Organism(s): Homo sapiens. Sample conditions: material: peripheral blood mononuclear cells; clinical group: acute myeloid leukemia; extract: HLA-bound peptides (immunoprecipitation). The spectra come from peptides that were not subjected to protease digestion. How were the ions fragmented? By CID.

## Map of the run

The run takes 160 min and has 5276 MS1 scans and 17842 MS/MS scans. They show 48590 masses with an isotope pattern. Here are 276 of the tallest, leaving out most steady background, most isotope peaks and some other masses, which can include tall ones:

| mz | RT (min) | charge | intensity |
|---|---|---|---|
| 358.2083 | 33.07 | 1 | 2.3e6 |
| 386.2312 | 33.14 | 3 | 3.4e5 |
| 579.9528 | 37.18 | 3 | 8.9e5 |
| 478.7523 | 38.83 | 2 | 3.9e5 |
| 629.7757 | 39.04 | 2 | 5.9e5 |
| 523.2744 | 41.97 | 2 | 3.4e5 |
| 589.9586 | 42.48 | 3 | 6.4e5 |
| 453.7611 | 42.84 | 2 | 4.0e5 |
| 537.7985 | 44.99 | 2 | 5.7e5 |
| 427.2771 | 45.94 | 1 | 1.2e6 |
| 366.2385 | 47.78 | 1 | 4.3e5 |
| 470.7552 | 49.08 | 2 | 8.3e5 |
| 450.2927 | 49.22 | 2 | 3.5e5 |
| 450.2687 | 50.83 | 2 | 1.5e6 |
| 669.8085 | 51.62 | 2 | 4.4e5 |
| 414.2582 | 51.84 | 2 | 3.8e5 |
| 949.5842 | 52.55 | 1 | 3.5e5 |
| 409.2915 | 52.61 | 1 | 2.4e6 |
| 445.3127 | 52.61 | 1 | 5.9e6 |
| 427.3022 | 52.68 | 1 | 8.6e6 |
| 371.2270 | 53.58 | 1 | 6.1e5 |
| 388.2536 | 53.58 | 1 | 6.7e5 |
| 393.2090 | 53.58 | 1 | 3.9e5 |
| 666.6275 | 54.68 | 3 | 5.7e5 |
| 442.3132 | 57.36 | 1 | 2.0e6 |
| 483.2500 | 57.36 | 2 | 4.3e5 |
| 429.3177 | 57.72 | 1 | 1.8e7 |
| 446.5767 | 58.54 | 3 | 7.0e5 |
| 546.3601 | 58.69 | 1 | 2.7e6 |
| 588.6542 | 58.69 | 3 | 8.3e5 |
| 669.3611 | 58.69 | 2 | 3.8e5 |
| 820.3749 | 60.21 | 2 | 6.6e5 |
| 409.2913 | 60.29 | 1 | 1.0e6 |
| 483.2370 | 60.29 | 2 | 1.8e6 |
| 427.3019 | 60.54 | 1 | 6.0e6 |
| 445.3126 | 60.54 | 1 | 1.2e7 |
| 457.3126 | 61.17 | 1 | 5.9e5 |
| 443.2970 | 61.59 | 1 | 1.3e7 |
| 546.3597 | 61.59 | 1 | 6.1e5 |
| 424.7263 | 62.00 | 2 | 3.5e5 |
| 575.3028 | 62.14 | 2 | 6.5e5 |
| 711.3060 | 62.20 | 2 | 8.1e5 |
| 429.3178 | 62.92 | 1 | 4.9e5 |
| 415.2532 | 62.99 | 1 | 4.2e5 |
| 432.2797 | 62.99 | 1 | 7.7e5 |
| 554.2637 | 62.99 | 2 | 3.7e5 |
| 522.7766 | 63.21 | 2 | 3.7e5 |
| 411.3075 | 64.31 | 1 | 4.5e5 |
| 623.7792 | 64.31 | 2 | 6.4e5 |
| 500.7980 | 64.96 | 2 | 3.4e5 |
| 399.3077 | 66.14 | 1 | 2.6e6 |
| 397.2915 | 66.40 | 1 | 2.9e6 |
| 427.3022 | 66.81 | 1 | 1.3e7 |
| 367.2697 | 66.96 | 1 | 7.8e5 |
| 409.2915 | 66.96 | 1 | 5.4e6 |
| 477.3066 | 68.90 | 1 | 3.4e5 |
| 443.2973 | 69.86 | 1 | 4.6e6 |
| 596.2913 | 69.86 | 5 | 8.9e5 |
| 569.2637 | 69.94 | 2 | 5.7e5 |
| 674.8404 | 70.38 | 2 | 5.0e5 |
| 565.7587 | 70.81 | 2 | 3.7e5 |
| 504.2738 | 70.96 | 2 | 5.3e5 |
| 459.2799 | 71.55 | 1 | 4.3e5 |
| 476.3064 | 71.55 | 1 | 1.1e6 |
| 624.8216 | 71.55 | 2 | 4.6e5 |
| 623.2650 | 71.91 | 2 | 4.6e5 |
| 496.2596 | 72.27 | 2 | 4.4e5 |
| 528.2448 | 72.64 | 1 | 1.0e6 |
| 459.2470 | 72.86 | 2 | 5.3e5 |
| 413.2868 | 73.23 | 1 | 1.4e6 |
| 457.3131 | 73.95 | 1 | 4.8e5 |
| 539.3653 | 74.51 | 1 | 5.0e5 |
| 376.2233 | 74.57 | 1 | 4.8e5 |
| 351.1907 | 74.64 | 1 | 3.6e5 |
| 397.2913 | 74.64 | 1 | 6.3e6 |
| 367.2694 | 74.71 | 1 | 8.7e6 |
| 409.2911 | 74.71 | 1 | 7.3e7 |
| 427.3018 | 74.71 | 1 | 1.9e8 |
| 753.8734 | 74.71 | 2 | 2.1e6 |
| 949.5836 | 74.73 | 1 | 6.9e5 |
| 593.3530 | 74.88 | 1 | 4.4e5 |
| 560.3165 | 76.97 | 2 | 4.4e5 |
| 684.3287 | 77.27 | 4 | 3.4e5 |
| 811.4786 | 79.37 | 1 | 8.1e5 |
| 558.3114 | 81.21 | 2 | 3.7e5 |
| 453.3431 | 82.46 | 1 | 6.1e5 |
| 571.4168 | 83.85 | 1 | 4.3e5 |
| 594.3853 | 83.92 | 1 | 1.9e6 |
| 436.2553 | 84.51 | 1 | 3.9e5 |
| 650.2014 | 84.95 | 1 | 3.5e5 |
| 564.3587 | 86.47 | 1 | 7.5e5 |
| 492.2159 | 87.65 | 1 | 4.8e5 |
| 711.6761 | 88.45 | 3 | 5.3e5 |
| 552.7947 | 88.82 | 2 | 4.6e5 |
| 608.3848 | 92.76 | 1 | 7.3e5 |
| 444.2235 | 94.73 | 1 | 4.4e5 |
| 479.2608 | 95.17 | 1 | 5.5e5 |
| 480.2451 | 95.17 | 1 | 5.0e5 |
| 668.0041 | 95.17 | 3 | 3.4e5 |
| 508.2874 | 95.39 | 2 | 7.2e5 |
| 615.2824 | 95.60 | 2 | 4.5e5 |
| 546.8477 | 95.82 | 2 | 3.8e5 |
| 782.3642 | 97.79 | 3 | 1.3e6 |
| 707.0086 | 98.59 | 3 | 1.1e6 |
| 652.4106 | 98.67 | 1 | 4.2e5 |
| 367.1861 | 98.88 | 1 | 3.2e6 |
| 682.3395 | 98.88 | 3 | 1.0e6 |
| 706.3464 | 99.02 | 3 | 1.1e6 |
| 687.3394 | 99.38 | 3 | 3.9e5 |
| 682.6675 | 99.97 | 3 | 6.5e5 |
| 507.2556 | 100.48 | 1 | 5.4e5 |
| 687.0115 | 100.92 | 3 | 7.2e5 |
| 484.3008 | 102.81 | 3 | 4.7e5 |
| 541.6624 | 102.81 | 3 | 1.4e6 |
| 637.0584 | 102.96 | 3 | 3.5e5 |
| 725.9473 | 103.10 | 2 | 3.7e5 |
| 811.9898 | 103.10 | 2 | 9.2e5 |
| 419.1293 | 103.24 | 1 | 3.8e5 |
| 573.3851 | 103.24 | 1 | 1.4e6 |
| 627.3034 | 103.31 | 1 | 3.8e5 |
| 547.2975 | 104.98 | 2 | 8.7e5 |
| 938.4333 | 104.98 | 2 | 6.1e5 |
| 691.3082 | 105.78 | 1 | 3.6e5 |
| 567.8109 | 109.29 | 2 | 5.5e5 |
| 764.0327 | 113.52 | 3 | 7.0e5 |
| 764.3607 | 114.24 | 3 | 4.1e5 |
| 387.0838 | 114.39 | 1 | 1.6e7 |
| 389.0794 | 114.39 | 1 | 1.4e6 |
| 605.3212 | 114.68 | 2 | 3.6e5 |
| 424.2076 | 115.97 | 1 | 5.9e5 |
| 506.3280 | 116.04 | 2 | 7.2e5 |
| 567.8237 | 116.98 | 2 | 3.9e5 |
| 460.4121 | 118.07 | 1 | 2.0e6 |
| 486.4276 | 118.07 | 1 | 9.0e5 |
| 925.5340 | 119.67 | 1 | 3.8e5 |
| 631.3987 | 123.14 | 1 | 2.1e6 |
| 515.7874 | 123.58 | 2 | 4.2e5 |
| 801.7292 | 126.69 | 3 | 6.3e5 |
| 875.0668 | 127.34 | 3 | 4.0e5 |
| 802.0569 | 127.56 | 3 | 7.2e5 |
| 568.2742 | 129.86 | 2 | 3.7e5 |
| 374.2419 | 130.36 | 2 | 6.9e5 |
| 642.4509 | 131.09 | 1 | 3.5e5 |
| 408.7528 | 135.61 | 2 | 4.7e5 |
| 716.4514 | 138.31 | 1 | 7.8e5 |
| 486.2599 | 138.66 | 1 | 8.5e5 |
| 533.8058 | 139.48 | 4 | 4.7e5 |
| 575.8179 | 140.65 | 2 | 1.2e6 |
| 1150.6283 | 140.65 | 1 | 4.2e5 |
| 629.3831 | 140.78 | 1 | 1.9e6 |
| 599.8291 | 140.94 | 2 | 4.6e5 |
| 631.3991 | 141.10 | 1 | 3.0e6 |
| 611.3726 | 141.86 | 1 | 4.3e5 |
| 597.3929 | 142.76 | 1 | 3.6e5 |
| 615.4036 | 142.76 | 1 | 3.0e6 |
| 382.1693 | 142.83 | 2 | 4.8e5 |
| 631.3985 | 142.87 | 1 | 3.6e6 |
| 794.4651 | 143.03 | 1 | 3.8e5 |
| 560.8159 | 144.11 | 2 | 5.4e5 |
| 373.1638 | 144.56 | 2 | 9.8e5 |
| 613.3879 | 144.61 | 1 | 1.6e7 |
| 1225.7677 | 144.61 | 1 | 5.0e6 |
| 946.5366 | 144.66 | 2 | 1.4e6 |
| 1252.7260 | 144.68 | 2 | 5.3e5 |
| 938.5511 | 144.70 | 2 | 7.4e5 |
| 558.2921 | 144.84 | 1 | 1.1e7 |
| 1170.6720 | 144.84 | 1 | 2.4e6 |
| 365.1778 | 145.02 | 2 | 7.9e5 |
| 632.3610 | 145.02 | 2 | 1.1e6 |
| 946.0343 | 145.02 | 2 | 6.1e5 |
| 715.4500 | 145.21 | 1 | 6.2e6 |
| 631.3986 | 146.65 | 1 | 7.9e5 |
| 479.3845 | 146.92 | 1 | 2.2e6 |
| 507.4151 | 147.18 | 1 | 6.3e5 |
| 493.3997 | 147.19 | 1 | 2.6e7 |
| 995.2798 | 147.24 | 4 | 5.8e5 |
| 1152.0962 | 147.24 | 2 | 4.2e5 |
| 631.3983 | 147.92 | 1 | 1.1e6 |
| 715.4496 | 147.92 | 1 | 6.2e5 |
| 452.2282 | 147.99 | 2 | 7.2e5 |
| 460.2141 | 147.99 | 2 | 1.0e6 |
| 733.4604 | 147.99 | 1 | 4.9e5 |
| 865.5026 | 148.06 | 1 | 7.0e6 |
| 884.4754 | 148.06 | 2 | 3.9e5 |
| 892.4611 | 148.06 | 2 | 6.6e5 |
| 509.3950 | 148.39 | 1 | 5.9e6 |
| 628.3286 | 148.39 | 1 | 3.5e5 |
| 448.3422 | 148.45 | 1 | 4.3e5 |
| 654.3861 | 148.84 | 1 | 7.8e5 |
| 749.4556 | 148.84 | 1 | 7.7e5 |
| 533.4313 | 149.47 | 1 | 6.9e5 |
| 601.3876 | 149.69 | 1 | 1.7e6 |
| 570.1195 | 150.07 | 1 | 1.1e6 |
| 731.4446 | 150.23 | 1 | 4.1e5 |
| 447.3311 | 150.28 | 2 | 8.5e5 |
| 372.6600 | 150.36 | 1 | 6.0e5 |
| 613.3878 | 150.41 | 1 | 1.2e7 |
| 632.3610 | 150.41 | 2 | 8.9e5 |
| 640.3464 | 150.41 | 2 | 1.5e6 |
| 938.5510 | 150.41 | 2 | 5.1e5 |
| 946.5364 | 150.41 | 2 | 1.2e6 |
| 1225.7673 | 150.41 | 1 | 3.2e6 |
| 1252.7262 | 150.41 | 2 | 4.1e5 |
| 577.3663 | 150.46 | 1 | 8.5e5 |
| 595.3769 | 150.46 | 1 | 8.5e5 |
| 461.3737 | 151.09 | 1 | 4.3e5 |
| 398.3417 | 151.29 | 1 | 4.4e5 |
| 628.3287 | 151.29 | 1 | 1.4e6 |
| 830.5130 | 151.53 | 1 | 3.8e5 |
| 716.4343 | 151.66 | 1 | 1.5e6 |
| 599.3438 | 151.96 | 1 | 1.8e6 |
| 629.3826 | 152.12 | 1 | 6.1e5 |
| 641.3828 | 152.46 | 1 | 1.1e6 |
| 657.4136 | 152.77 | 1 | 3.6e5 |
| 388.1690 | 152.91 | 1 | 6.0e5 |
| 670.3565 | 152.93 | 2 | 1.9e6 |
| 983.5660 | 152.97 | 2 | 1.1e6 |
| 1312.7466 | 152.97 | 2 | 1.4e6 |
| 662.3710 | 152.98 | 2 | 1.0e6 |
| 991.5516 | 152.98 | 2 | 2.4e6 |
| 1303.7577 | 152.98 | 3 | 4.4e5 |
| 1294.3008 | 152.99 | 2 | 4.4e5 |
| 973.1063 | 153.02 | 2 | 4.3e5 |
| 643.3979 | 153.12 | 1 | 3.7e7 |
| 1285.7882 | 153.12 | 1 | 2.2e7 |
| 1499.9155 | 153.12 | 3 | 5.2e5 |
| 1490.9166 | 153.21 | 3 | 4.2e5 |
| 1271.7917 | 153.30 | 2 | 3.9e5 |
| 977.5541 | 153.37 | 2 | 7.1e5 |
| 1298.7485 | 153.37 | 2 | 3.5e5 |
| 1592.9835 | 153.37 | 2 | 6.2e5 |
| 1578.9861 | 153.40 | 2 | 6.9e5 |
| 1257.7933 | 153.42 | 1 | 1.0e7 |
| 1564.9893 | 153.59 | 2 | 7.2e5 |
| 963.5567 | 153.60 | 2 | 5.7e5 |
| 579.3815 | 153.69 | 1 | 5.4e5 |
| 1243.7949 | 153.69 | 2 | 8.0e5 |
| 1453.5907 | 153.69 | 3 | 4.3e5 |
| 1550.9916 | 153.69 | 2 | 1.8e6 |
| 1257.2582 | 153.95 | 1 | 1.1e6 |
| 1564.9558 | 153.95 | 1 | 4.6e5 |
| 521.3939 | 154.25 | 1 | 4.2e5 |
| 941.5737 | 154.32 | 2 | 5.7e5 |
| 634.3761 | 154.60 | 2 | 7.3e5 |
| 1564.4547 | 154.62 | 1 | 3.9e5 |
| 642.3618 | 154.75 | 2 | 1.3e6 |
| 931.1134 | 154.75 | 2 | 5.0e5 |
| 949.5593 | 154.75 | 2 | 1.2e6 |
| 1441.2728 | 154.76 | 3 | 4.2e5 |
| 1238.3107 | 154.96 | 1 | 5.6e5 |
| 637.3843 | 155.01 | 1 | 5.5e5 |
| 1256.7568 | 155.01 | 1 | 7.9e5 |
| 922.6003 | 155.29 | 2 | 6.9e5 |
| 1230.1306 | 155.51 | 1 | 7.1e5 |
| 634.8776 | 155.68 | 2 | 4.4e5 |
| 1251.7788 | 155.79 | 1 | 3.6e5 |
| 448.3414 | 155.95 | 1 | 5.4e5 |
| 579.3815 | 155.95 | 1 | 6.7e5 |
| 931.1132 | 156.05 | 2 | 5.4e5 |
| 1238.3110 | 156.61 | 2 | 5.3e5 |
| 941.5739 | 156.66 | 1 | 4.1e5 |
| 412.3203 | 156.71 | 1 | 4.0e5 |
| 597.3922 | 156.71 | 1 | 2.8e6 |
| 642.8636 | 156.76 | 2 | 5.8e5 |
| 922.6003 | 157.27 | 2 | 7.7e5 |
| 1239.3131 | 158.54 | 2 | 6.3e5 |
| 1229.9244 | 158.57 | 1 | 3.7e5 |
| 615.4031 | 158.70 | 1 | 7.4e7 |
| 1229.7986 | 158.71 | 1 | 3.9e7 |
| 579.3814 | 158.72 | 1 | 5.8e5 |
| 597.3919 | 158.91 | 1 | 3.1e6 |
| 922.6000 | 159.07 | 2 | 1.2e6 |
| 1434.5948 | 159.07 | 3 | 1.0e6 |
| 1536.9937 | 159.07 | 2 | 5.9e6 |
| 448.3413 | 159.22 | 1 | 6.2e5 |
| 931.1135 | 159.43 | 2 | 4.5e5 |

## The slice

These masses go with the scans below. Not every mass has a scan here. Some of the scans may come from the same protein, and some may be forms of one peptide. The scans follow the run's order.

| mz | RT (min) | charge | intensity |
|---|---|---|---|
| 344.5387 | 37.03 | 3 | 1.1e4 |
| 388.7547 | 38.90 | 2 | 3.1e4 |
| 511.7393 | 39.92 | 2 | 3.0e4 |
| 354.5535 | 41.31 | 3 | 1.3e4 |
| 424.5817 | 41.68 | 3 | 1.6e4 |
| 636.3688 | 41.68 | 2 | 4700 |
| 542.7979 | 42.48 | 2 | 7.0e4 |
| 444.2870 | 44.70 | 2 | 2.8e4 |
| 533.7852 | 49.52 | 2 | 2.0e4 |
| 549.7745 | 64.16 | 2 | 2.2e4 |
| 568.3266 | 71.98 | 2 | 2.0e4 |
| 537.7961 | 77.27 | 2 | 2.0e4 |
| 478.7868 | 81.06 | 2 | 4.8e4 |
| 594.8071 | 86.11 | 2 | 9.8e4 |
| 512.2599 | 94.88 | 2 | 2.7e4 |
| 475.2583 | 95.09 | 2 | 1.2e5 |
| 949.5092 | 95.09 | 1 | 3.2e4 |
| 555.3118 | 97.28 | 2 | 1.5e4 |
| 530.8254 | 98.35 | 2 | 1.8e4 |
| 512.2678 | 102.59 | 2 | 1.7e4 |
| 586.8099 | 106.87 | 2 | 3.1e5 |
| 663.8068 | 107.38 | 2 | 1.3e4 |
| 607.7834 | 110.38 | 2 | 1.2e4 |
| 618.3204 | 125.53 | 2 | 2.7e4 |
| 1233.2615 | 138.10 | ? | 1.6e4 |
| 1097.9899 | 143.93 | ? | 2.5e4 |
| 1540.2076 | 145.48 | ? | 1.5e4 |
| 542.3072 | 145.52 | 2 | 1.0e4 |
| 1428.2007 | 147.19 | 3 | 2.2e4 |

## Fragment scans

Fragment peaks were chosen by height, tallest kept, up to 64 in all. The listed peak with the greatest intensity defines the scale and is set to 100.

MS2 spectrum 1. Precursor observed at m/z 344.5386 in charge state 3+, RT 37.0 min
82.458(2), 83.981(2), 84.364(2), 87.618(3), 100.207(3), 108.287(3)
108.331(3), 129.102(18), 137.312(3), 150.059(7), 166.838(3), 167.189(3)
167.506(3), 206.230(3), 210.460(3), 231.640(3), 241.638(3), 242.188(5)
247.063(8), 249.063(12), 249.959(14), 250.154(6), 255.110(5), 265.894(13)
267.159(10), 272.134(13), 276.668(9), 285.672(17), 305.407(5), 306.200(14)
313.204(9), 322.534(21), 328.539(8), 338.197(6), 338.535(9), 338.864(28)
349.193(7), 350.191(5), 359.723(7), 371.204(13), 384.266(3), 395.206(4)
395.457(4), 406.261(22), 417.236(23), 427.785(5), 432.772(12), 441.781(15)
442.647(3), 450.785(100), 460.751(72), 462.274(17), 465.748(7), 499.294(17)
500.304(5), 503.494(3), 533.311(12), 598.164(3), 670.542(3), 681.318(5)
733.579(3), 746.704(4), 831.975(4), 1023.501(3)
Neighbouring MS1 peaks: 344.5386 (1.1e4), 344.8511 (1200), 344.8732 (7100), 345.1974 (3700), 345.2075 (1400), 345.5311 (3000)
Peak annotations: 150.059 -> y1 | 349.193 -> y3 | 462.274 -> y4 | 231.640 -> y4^2+ | 533.311 -> y5 | 267.159 -> y5^2+ | 272.134 -> b2 | 371.204 -> b3 | 499.294 -> b4 | 250.154 -> b4^2+ | 285.672 -> b5^2+ | 406.261 -> b7^2+ | 441.781 -> b8^2+ | 255.110 -> b2-NH3 | 241.638 -> b4-NH3^2+ | 276.668 -> b5-H2O^2+ | 432.772 -> b8-H2O^2+ | 338.535 -> p-H2O^3+ | 338.864 -> p-NH3^3+
Match: DRVKALKAM
Reliability: 99%

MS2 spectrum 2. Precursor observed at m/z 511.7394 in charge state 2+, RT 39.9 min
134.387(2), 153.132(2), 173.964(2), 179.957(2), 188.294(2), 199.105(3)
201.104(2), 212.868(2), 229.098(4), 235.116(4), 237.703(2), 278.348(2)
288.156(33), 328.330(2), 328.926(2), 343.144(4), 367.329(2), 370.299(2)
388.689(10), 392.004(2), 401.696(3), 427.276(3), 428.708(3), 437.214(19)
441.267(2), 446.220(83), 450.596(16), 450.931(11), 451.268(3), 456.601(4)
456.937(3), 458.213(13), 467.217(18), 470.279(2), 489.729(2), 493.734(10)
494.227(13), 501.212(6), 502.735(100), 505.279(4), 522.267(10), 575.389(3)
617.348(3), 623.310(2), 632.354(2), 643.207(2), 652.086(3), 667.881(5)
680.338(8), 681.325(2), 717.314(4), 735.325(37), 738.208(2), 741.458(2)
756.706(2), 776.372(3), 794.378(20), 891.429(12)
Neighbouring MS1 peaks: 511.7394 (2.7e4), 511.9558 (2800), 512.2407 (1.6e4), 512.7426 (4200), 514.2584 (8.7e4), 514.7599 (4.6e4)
Peak annotations: 288.156 -> y3 | 522.267 -> y5 | 623.310 -> y6 | 680.338 -> y7 | 794.378 -> y8 | 891.429 -> y9 | 446.220 -> y9^2+ | 229.098 -> b2 | 343.144 -> b3 | 501.212 -> b5 | 735.325 -> b7 | 467.217 -> b9^2+ | 776.372 -> y8-H2O | 388.689 -> y8-H2O^2+ | 437.214 -> y9-H2O^2+ | 717.314 -> b7-H2O | 458.213 -> b9-H2O^2+ | 201.104 -> a2 | 502.735 -> p-H2O^2+
Match: MPNGTPHPTA
Reliability: 99%

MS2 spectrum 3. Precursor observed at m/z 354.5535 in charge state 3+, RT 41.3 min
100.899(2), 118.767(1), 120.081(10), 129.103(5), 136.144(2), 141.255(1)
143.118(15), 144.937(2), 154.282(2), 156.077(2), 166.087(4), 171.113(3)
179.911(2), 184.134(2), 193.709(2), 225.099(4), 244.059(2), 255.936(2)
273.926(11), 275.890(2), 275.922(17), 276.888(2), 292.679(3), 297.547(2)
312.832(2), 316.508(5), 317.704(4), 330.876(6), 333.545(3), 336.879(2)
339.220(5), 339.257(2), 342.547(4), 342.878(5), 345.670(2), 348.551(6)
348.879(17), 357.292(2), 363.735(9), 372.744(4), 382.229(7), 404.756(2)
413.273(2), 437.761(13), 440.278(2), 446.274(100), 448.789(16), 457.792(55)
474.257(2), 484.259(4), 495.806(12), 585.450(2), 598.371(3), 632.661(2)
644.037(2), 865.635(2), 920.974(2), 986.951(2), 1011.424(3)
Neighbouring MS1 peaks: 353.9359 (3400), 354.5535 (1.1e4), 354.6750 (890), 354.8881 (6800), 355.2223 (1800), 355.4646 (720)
Peak annotations: 166.087 -> y1 | 317.704 -> y5^2+ | 382.229 -> y6^2+ | 446.274 -> y7^2+ | 495.806 -> y8^2+ | 330.876 -> y8^3+ | 171.113 -> b2 | 292.679 -> b5^2+ | 448.789 -> b8^2+ | 437.761 -> y7-NH3^2+ | 440.278 -> b8-NH3^2+ | 143.118 -> a2 | 348.551 -> p-H2O^3+ | 348.879 -> p-NH3^3+ | 120.081 -> imm. F
Match: AVKERIAKF
Reliability: 99%

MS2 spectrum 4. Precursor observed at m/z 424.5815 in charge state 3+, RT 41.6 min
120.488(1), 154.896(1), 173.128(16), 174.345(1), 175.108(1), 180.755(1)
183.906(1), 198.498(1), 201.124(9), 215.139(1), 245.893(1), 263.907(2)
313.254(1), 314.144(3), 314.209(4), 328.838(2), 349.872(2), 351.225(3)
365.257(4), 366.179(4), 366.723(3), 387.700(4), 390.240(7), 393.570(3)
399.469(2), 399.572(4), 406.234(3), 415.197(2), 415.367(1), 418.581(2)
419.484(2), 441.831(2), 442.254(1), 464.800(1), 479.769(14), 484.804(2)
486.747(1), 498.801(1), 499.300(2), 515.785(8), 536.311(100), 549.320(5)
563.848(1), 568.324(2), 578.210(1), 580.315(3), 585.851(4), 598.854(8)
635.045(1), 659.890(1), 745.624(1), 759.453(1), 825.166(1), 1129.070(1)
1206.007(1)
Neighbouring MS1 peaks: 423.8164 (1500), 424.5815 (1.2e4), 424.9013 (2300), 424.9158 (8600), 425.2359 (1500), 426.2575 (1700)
Peak annotations: 175.108 -> y2 | 366.723 -> y7^2+ | 479.769 -> y9^2+ | 536.311 -> y10^2+ | 585.851 -> y11^2+ | 201.124 -> b2 | 314.209 -> b3 | 498.801 -> b9^2+ | 549.320 -> b10^2+ | 598.854 -> b11^2+ | 173.128 -> a2 | 418.581 -> p-H2O^3+
Match: TVLPEKRTATVG
Reliability: 99%

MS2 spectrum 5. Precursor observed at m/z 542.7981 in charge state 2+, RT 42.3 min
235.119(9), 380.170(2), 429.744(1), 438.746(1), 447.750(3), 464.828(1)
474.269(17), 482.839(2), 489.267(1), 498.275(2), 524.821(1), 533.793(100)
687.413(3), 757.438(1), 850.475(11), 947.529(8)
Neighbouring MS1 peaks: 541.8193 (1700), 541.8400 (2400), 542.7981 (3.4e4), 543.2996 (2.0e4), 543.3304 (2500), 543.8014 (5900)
Peak annotations: 687.413 -> y6 | 850.475 -> y7 | 947.529 -> y8 | 474.269 -> y8^2+ | 235.119 -> b2 | 447.750 -> b7^2+ | 498.275 -> b8^2+ | 380.170 -> b3-H2O | 438.746 -> b7-H2O^2+ | 489.267 -> b8-H2O^2+ | 533.793 -> p-H2O^2+ | 757.438 -> int. PYQRIV
Match: HPYQRIVTA
Reliability: 99%

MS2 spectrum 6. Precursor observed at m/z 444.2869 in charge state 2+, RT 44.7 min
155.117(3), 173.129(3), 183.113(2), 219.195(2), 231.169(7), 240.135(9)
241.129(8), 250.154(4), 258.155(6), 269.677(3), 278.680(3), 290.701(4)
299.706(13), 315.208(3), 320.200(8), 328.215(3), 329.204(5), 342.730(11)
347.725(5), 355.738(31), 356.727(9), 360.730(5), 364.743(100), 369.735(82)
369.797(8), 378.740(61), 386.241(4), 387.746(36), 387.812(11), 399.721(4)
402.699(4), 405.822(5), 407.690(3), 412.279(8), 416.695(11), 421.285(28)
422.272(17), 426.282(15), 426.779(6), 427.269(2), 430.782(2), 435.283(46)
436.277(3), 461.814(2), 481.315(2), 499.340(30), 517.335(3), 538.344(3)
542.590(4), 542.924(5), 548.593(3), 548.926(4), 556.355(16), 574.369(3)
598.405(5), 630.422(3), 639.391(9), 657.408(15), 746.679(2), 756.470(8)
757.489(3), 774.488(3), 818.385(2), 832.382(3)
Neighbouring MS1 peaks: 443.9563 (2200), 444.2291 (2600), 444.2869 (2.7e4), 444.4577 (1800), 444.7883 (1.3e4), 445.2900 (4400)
Peak annotations: 231.169 -> y2 | 517.335 -> y5 | 630.422 -> y6 | 258.155 -> b2 | 499.340 -> b4 | 556.355 -> b5 | 278.680 -> b5^2+ | 657.408 -> b6 | 329.204 -> b6^2+ | 756.470 -> b7 | 378.740 -> b7^2+ | 241.129 -> b2-NH3 | 538.344 -> b5-H2O | 269.677 -> b5-H2O^2+ | 639.391 -> b6-H2O | 320.200 -> b6-H2O^2+ | 369.735 -> b7-H2O^2+ | 435.283 -> p-H2O^2+ | 386.241 -> int. KGTV
Match: TRLKGTVL
Reliability: 99%

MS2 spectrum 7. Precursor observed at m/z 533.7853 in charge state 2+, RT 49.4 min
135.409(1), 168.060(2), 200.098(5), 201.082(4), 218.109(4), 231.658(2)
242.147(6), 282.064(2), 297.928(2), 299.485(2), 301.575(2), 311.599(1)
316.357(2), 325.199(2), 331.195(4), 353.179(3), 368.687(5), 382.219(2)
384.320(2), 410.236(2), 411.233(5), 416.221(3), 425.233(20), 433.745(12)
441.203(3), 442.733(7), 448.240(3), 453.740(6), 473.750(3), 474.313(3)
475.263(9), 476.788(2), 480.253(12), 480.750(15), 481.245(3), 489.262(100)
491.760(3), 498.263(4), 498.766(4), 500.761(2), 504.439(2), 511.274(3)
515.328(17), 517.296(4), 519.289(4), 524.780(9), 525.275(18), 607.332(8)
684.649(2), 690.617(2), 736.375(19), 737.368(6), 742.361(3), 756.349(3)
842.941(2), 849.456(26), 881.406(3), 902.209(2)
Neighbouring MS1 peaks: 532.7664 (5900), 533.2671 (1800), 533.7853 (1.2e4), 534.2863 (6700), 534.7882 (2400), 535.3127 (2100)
Peak annotations: 331.195 -> y3 | 742.361 -> y8 | 498.263 -> y10^2+ | 325.199 -> b3 | 382.219 -> b4 | 607.332 -> b7 | 736.375 -> b8 | 368.687 -> b8^2+ | 849.456 -> b9 | 425.233 -> b9^2+ | 489.262 -> b10^2+ | 416.221 -> b9-H2O^2+ | 480.253 -> b10-H2O^2+ | 480.750 -> b10-NH3^2+ | 524.780 -> p-H2O^2+ | 525.275 -> p-NH3^2+ | 498.766 -> y10^2+ iso1
Match: APRGPGAELQA
Reliability: 99%

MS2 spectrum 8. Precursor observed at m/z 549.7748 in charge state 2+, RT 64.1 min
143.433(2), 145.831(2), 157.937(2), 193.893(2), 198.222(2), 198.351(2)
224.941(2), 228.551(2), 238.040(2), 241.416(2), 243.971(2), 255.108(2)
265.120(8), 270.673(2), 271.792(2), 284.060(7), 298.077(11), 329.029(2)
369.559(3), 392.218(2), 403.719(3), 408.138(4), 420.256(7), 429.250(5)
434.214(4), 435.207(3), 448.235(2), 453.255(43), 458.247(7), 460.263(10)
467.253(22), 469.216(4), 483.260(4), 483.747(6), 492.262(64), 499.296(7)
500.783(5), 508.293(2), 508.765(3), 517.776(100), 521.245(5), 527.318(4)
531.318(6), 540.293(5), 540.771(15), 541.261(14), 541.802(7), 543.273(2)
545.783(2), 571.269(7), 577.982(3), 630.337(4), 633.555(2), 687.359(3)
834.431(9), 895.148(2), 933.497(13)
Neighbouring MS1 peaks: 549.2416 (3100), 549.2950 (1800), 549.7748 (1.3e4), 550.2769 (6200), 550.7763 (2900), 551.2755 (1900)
Peak annotations: 265.120 -> y2 | 469.216 -> y4 | 492.262 -> y8^2+ | 499.296 -> b4 | 630.337 -> b5 | 687.359 -> b6 | 834.431 -> b7 | 933.497 -> b8 | 467.253 -> b8^2+ | 460.263 -> y8-CH4SO^2+ | 483.747 -> y8-NH3^2+ | 255.108 -> b2-NH3 | 458.247 -> b8-H2O^2+ | 517.776 -> p-CH4SO^2+ | 540.771 -> p-H2O^2+ | 541.261 -> p-NH3^2+ | 435.207 -> int. MGFV
Match: DRVKMGFVM[Oxidation]
Reliability: 99%

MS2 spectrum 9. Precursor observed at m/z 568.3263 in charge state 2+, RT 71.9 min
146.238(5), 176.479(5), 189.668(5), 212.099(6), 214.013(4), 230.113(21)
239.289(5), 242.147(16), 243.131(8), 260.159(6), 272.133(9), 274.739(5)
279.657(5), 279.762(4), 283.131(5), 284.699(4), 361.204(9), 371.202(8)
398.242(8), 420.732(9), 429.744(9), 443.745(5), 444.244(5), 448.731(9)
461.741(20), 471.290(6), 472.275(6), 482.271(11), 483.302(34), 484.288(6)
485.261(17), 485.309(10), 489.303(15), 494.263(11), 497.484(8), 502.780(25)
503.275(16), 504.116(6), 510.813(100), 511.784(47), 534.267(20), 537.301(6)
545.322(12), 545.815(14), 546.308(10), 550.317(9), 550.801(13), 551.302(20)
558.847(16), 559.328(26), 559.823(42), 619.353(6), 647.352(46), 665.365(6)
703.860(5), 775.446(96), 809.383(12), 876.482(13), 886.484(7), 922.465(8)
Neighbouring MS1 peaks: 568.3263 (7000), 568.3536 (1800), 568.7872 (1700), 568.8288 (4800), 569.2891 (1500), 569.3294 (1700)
Peak annotations: 260.159 -> y2 | 361.204 -> y3 | 489.303 -> y4 | 510.813 -> y8^2+ | 272.133 -> b2 | 371.202 -> b3 | 534.267 -> b4 | 647.352 -> b5 | 775.446 -> b6 | 876.482 -> b7 | 502.780 -> b8^2+ | 242.147 -> y2-H2O | 243.131 -> y2-NH3 | 471.290 -> y4-H2O | 472.275 -> y4-NH3 | 429.744 -> b7-H2O^2+ | 494.263 -> b8-NH3^2+ | 619.353 -> a5 | 559.328 -> p-H2O^2+ | 230.113 -> int. TQ
Match: DRVYLKTQL
Reliability: 99%

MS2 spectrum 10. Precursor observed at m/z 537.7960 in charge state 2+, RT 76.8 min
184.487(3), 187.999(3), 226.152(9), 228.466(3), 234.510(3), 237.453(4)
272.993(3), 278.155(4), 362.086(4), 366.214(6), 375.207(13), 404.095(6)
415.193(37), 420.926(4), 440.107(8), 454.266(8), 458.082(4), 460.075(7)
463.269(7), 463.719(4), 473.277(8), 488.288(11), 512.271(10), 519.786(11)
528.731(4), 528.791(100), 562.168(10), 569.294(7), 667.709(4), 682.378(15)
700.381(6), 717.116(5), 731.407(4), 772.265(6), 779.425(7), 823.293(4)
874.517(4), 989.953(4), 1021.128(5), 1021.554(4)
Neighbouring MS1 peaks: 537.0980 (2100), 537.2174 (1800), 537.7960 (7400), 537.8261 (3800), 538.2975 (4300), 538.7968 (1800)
Peak annotations: 278.155 -> y2 | 375.207 -> y3 | 488.288 -> y4 | 731.407 -> y6 | 366.214 -> y6^2+ | 473.277 -> y8^2+ | 700.381 -> b6 | 463.269 -> b8^2+ | 454.266 -> b4-H2O | 569.294 -> b5-H2O | 682.378 -> b6-H2O | 779.425 -> b7-H2O | 528.791 -> p-H2O^2+ | 226.152 -> int. PK
Match: ETIKDLPKM
Reliability: 99%

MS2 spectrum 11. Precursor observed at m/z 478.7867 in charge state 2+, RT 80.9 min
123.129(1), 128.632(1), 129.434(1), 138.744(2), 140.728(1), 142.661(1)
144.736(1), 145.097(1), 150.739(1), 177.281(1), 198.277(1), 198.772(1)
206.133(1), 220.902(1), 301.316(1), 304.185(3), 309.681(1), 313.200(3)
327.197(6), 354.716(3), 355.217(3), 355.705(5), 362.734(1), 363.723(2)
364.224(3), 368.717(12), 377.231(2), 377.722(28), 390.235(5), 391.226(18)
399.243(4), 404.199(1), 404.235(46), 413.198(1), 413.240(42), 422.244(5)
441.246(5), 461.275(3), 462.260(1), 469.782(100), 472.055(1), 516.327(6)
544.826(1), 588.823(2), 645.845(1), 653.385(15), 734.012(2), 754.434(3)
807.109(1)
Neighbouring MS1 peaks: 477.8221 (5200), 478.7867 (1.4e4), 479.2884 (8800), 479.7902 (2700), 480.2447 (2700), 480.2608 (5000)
Peak annotations: 304.185 -> y3 | 441.246 -> y4 | 516.327 -> b4 | 653.385 -> b5 | 327.197 -> b5^2+ | 754.434 -> b6 | 377.722 -> b6^2+ | 413.240 -> b7^2+ | 368.717 -> b6-H2O^2+ | 404.235 -> b7-H2O^2+ | 469.782 -> p-H2O^2+
Match: FRVLHTAL
Reliability: 75%
Lower-ranked matches: FVRLHTAL, 10%

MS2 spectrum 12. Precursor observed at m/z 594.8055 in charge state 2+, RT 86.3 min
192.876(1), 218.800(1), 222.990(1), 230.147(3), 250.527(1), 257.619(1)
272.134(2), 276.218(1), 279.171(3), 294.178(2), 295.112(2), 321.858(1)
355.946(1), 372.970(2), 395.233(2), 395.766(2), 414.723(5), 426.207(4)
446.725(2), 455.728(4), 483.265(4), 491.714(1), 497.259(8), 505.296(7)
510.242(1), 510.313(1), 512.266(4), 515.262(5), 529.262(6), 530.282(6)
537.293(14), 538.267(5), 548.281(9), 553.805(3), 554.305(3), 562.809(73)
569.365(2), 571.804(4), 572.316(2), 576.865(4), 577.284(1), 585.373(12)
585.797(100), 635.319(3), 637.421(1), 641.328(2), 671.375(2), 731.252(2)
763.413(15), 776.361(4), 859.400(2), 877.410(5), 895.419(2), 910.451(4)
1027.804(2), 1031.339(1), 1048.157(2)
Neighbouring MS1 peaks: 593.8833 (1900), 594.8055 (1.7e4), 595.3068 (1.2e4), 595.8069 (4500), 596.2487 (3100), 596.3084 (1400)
Peak annotations: 279.171 -> y2 | 426.207 -> y3 | 554.305 -> y4 | 641.328 -> y5 | 537.293 -> y8^2+ | 272.134 -> b2 | 548.281 -> b4 | 635.319 -> b5 | 763.413 -> b6 | 910.451 -> b7 | 455.728 -> b7^2+ | 529.262 -> b8^2+ | 505.296 -> y8-CH4SO^2+ | 530.282 -> b4-H2O | 446.725 -> b7-H2O^2+ | 562.809 -> p-CH4SO^2+ | 585.797 -> p-H2O^2+ | 295.112 -> int. M[Oxidation]F | 510.242 -> int. SKM[Oxidation]F
Match: DRYISKM[Oxidation]FL
Reliability: 99%

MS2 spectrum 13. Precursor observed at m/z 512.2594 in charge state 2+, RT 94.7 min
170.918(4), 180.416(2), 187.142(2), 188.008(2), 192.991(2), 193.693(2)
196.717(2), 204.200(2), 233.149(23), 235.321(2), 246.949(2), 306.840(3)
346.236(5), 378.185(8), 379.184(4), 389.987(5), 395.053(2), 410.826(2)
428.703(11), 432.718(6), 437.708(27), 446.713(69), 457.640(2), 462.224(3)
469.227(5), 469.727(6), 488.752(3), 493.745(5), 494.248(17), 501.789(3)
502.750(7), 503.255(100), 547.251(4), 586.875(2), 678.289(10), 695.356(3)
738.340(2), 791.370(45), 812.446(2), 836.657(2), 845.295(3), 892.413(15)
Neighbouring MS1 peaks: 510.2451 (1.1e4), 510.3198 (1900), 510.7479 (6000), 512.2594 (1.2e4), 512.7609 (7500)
Peak annotations: 233.149 -> y2 | 346.236 -> y3 | 547.251 -> b5 | 678.289 -> b6 | 791.370 -> b7 | 892.413 -> b8 | 446.713 -> b8^2+ | 437.708 -> b8-H2O^2+ | 503.255 -> p-H2O^2+
Match: DRSSTMLTL
Reliability: 95%

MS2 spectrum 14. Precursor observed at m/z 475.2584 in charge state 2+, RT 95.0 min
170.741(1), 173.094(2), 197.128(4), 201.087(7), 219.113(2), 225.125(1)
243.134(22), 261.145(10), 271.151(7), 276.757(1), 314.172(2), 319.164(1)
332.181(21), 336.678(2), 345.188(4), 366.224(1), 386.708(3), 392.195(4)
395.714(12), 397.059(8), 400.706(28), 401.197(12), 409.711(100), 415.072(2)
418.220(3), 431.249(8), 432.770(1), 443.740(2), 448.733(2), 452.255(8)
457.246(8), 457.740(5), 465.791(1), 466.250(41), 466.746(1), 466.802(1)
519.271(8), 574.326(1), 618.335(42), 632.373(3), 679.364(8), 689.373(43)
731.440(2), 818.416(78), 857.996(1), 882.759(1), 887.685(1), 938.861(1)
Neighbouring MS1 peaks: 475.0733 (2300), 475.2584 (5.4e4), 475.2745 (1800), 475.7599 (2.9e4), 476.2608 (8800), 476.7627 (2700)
Peak annotations: 261.145 -> y2 | 332.181 -> y3 | 431.249 -> y4 | 679.364 -> y6 | 271.151 -> b2 | 418.220 -> b3 | 519.271 -> b4 | 618.335 -> b5 | 689.373 -> b6 | 345.188 -> b6^2+ | 818.416 -> b7 | 409.711 -> b7^2+ | 243.134 -> y2-H2O | 314.172 -> y3-H2O | 401.197 -> b3-NH3 | 336.678 -> b6-NH3^2+ | 400.706 -> b7-H2O^2+ | 466.250 -> p-H2O^2+ | 466.746 -> p-NH3^2+ | 173.094 -> int. AE-CO | 201.087 -> int. AE
Match: NRFTVAEL
Reliability: 99%

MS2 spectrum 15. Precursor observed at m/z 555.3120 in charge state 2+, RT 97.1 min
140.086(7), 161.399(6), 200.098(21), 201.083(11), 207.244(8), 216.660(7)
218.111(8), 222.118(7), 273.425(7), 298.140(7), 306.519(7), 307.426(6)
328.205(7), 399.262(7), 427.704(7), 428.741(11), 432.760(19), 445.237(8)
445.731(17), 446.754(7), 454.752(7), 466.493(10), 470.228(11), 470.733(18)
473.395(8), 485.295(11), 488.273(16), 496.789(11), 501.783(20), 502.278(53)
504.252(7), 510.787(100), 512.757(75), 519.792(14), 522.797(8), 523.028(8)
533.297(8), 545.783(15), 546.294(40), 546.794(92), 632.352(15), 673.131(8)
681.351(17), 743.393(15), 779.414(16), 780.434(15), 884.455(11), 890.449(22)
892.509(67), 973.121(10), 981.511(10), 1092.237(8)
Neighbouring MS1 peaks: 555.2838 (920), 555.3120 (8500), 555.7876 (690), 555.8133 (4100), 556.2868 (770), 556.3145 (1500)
Peak annotations: 218.111 -> y2 | 884.455 -> y7 | 981.511 -> y8 | 485.295 -> b4 | 632.352 -> b5 | 779.414 -> b6 | 892.509 -> b7 | 446.754 -> b7^2+ | 510.787 -> b8^2+ | 200.098 -> y2-H2O | 201.083 -> y2-NH3 | 501.783 -> b8-H2O^2+ | 502.278 -> b8-NH3^2+ | 546.294 -> p-H2O^2+ | 546.794 -> p-NH3^2+
Match: KPKMFFIQA
Reliability: 99%

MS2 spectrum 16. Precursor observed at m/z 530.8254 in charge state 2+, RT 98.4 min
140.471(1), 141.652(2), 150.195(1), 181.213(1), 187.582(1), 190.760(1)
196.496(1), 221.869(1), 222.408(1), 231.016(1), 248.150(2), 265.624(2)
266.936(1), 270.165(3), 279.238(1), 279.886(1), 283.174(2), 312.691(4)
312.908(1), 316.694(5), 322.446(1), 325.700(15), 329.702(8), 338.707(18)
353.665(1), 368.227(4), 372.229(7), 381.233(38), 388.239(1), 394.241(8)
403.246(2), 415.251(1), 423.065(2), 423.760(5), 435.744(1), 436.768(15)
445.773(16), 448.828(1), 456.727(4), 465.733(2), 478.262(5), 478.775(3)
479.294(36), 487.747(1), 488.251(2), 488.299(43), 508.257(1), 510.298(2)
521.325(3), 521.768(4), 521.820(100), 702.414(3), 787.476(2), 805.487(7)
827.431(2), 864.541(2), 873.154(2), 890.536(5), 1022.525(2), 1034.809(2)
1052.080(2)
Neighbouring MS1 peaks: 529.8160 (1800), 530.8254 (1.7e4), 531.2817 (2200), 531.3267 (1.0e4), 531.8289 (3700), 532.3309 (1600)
Peak annotations: none
Match: unassigned

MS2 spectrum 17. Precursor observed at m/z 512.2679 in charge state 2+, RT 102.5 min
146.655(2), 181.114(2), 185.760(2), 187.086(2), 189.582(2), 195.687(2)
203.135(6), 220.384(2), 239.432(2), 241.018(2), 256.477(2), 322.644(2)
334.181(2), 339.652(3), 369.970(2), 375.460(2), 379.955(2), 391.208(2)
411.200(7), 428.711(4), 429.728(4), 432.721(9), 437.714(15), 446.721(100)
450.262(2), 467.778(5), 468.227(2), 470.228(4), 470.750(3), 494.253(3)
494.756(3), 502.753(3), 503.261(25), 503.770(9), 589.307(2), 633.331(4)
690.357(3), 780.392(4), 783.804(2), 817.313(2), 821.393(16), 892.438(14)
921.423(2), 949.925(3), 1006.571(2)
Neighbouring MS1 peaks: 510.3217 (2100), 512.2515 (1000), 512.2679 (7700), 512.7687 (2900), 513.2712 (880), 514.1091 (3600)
Peak annotations: 334.181 -> y3 | 633.331 -> y6 | 780.392 -> y7 | 391.208 -> b3 | 589.307 -> b5 | 690.357 -> b6 | 821.393 -> b7 | 411.200 -> b7^2+ | 892.438 -> b8 | 446.721 -> b8^2+ | 437.714 -> b8-H2O^2+ | 503.261 -> p-H2O^2+
Match: SRFPTTMAL
Reliability: 99%

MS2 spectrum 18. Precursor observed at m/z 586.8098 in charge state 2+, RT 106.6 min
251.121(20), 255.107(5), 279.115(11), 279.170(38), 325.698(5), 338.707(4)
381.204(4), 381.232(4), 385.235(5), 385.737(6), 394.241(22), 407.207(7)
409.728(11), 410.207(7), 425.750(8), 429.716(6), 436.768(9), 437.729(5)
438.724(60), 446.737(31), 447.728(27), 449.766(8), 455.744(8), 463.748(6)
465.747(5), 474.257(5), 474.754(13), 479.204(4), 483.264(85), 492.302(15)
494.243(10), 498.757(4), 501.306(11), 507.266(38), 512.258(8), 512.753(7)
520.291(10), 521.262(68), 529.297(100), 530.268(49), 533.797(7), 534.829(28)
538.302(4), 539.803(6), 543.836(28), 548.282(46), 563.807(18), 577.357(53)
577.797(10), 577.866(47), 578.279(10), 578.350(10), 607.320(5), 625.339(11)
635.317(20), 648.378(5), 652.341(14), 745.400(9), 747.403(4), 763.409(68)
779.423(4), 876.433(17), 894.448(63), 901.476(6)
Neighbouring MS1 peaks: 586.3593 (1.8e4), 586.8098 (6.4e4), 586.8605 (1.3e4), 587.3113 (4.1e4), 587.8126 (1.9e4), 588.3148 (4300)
Against scan 12, this peptide measures about 15.99 Da lighter. Shared peaks include scan 12's b4, b5, b6 and y2. Shifted by that mass, divided by the ion's charge: scan 12's b7 to 894.448, b7^2+ to 447.728, b8^2+ to 521.262, y3 to 410.207, y4 to 538.302.
Peak annotations: 279.170 -> y2 | 410.207 -> y3 | 538.302 -> y4 | 625.339 -> y5 | 901.476 -> y7 | 529.297 -> y8^2+ | 548.282 -> b4 | 635.317 -> b5 | 763.409 -> b6 | 894.448 -> b7 | 447.728 -> b7^2+ | 521.262 -> b8^2+ | 607.320 -> y5-H2O | 520.291 -> y8-H2O^2+ | 255.107 -> b2-NH3 | 530.268 -> b4-H2O | 745.400 -> b6-H2O | 876.433 -> b7-H2O | 438.724 -> b7-H2O^2+ | 512.258 -> b8-H2O^2+ | 512.753 -> b8-NH3^2+ | 407.207 -> a3 | 251.121 -> int. MF-CO | 279.115 -> int. MF | 494.243 -> int. SKMF
Match: DRYISKMFL
Reliability: 99%

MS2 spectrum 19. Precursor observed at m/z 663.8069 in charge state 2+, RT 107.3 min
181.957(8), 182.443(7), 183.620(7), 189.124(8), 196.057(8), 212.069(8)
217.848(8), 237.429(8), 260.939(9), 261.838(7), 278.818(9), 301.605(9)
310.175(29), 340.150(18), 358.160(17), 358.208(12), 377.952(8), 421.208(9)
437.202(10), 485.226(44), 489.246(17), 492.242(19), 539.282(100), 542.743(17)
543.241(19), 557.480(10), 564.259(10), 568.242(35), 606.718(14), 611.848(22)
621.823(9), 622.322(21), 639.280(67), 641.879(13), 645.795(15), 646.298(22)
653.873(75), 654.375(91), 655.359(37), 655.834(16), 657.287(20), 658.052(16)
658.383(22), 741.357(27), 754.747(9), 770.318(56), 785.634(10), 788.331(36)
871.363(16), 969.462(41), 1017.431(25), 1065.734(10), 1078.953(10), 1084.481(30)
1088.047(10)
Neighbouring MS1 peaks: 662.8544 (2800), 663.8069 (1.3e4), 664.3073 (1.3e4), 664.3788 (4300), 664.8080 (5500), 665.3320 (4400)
Peak annotations: 310.175 -> y2 | 539.282 -> y4 | 741.357 -> y6 | 969.462 -> y8 | 485.226 -> y8^2+ | 1084.481 -> y9 | 542.743 -> y9^2+ | 358.160 -> b3 | 657.287 -> b6 | 788.331 -> b7 | 1017.431 -> b9 | 421.208 -> y3-NH3 | 340.150 -> b3-H2O | 437.202 -> b4-H2O | 568.242 -> b5-H2O | 639.280 -> b6-H2O | 770.318 -> b7-H2O | 871.363 -> b8-H2O | 564.259 -> b10-H2O^2+ | 358.208 -> int. TQK | 489.246 -> int. MTQK | 543.241 -> y9^2+ iso1
Match: ELDPMAMTQKY
Reliability: 99%

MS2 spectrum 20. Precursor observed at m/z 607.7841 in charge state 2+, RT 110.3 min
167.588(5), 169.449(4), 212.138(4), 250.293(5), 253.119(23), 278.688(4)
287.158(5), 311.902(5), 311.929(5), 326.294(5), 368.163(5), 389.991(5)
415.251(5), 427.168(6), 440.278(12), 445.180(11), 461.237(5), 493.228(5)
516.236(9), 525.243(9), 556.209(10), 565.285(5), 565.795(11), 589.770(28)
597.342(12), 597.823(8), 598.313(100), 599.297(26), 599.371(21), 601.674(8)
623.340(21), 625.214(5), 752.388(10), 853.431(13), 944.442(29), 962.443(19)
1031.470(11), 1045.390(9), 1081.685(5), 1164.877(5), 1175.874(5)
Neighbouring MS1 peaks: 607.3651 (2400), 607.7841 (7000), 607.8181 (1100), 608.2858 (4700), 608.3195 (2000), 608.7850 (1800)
Peak annotations: 253.119 -> y2 | 623.340 -> y5 | 752.388 -> y6 | 853.431 -> y7 | 962.443 -> b8 | 525.243 -> b9^2+ | 445.180 -> b4-H2O | 944.442 -> b8-H2O | 1031.470 -> b9-H2O | 516.236 -> b9-H2O^2+
Match: ETMTEKLESF
Reliability: 99%

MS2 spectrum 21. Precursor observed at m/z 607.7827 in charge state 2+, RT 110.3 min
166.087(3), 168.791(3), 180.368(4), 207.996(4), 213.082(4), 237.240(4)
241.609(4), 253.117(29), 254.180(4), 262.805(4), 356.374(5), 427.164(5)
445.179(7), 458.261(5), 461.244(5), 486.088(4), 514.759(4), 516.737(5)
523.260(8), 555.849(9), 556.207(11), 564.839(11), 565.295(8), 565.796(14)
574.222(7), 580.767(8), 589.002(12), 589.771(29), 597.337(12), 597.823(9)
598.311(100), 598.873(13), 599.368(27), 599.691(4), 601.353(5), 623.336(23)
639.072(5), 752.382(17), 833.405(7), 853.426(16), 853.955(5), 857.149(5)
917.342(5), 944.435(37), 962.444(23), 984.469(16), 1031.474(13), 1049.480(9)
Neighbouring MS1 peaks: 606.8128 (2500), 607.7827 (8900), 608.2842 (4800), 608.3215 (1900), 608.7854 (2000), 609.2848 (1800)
The same precursor as scan 20 and at about the same time. Recurring here: scan 20's b8, y2, y5, y6 and y7.
Peak annotations: 166.087 -> y1 | 253.117 -> y2 | 623.336 -> y5 | 752.382 -> y6 | 853.426 -> y7 | 984.469 -> y8 | 833.405 -> b7 | 962.444 -> b8 | 1049.480 -> b9 | 445.179 -> b4-H2O | 574.222 -> b5-H2O | 944.435 -> b8-H2O | 1031.474 -> b9-H2O | 516.737 -> b9-NH3^2+ | 458.261 -> int. KLES
Match: ETMTEKLESF
Reliability: 99%

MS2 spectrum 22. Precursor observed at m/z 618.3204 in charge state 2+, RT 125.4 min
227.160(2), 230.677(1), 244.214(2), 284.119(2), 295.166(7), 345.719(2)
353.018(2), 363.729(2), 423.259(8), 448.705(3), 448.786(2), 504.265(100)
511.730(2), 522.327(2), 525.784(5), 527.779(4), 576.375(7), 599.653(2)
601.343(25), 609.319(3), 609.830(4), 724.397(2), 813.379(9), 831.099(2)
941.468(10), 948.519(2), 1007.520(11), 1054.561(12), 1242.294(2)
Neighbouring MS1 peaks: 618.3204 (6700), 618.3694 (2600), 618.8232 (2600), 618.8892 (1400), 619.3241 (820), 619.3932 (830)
Peak annotations: 295.166 -> y2 | 423.259 -> y3 | 522.327 -> y4 | 724.397 -> y6 | 1007.520 -> y9 | 504.265 -> y9^2+ | 813.379 -> b8 | 941.468 -> b9 | 1054.561 -> b10 | 527.779 -> b10^2+ | 609.319 -> p-H2O^2+
Match: DIPGEAMVKLY
Reliability: 99%

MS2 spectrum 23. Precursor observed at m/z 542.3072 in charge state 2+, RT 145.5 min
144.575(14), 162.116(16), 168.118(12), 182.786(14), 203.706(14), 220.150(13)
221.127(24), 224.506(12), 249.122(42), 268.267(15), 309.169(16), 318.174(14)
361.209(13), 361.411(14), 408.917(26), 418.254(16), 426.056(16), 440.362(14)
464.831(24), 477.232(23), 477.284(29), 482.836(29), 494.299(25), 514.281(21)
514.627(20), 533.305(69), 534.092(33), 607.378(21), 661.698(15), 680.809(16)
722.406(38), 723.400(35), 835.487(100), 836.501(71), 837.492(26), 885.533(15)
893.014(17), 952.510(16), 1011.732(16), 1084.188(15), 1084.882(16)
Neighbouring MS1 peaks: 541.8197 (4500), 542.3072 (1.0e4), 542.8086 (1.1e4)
Peak annotations: 494.299 -> y4 | 607.378 -> y5 | 722.406 -> y6 | 835.487 -> y7 | 249.122 -> b2 | 477.232 -> b4 | 952.510 -> b8 | 221.127 -> a2 | 533.305 -> p-H2O^2+
Match: FTIDIKSFL
Reliability: 99%

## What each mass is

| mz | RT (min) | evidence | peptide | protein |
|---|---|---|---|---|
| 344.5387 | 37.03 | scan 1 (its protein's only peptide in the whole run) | DRVKALKAM | UBTF (rests on one peptide) |
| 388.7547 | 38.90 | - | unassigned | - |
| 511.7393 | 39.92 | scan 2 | MPNGTPHPTA | QKI |
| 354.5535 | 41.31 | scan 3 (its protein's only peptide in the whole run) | AVKERIAKF | HSPH1 (rests on one peptide) |
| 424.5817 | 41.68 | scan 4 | TVLPEKRTATVG | SF3B2 |
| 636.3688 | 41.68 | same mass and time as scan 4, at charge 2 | TVLPEKRTATVG | SF3B2 |
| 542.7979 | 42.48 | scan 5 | HPYQRIVTA | QKI |
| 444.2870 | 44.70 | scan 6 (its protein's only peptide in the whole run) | TRLKGTVL | ZNF687 (rests on one peptide) |
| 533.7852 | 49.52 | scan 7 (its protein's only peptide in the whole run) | APRGPGAELQA | SIPA1 (rests on one peptide) |
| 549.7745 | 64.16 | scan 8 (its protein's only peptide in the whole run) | DRVKMGFVM[Oxidation] | ROMO1 (rests on one peptide) |
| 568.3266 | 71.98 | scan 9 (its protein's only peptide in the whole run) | DRVYLKTQL | GALNT4 (rests on one peptide) |
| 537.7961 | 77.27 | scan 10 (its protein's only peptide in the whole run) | ETIKDLPKM | TBC1D9B (rests on one peptide) |
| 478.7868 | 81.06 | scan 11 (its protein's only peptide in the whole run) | FRVLHTAL (uncertain) | UBL7, if the peptide is right (rests on one peptide) |
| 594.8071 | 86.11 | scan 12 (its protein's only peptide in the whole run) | DRYISKM[Oxidation]FL | SNRPD2 (rests on one peptide) |
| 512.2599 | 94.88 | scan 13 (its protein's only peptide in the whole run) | DRSSTMLTL | KMT2E (rests on one peptide) |
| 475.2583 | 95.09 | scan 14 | NRFTVAEL | SF3B2 |
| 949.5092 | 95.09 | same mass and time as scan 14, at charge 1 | NRFTVAEL | SF3B2 |
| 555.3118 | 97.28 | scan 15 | KPKMFFIQA | CASP2 |
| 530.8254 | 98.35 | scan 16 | unassigned | - |
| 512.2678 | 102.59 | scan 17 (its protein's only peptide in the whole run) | SRFPTTMAL | ATP2A3 (rests on one peptide) |
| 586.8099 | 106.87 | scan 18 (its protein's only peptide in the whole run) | DRYISKMFL | SNRPD2 (rests on one peptide) |
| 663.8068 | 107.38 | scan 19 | ELDPMAMTQKY | SF3B2 |
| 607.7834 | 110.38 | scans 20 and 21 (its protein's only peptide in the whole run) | ETMTEKLESF | PRDM16 (rests on one peptide) |
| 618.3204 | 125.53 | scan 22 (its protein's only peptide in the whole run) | DIPGEAMVKLY | CSNK2B (rests on one peptide) |
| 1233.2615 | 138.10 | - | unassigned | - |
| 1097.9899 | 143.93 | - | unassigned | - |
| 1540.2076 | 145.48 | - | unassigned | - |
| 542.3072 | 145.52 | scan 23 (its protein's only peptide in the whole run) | FTIDIKSFL | PSPC1 (rests on one peptide) |
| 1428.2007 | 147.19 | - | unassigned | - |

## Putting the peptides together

- Scans 2 and 5: 2 peptides of KH domain-containing RNA-binding protein QKI (QKI, Q96PU8). These scans cover residues 263-272 and 326-334 of its 341 residues.
- Scans 4, 14 and 19: 3 peptides of Splicing factor 3B subunit 2 (SF3B2, Q13435). These scans cover residues 458-465, 785-796 and 834-844 of its 895 residues.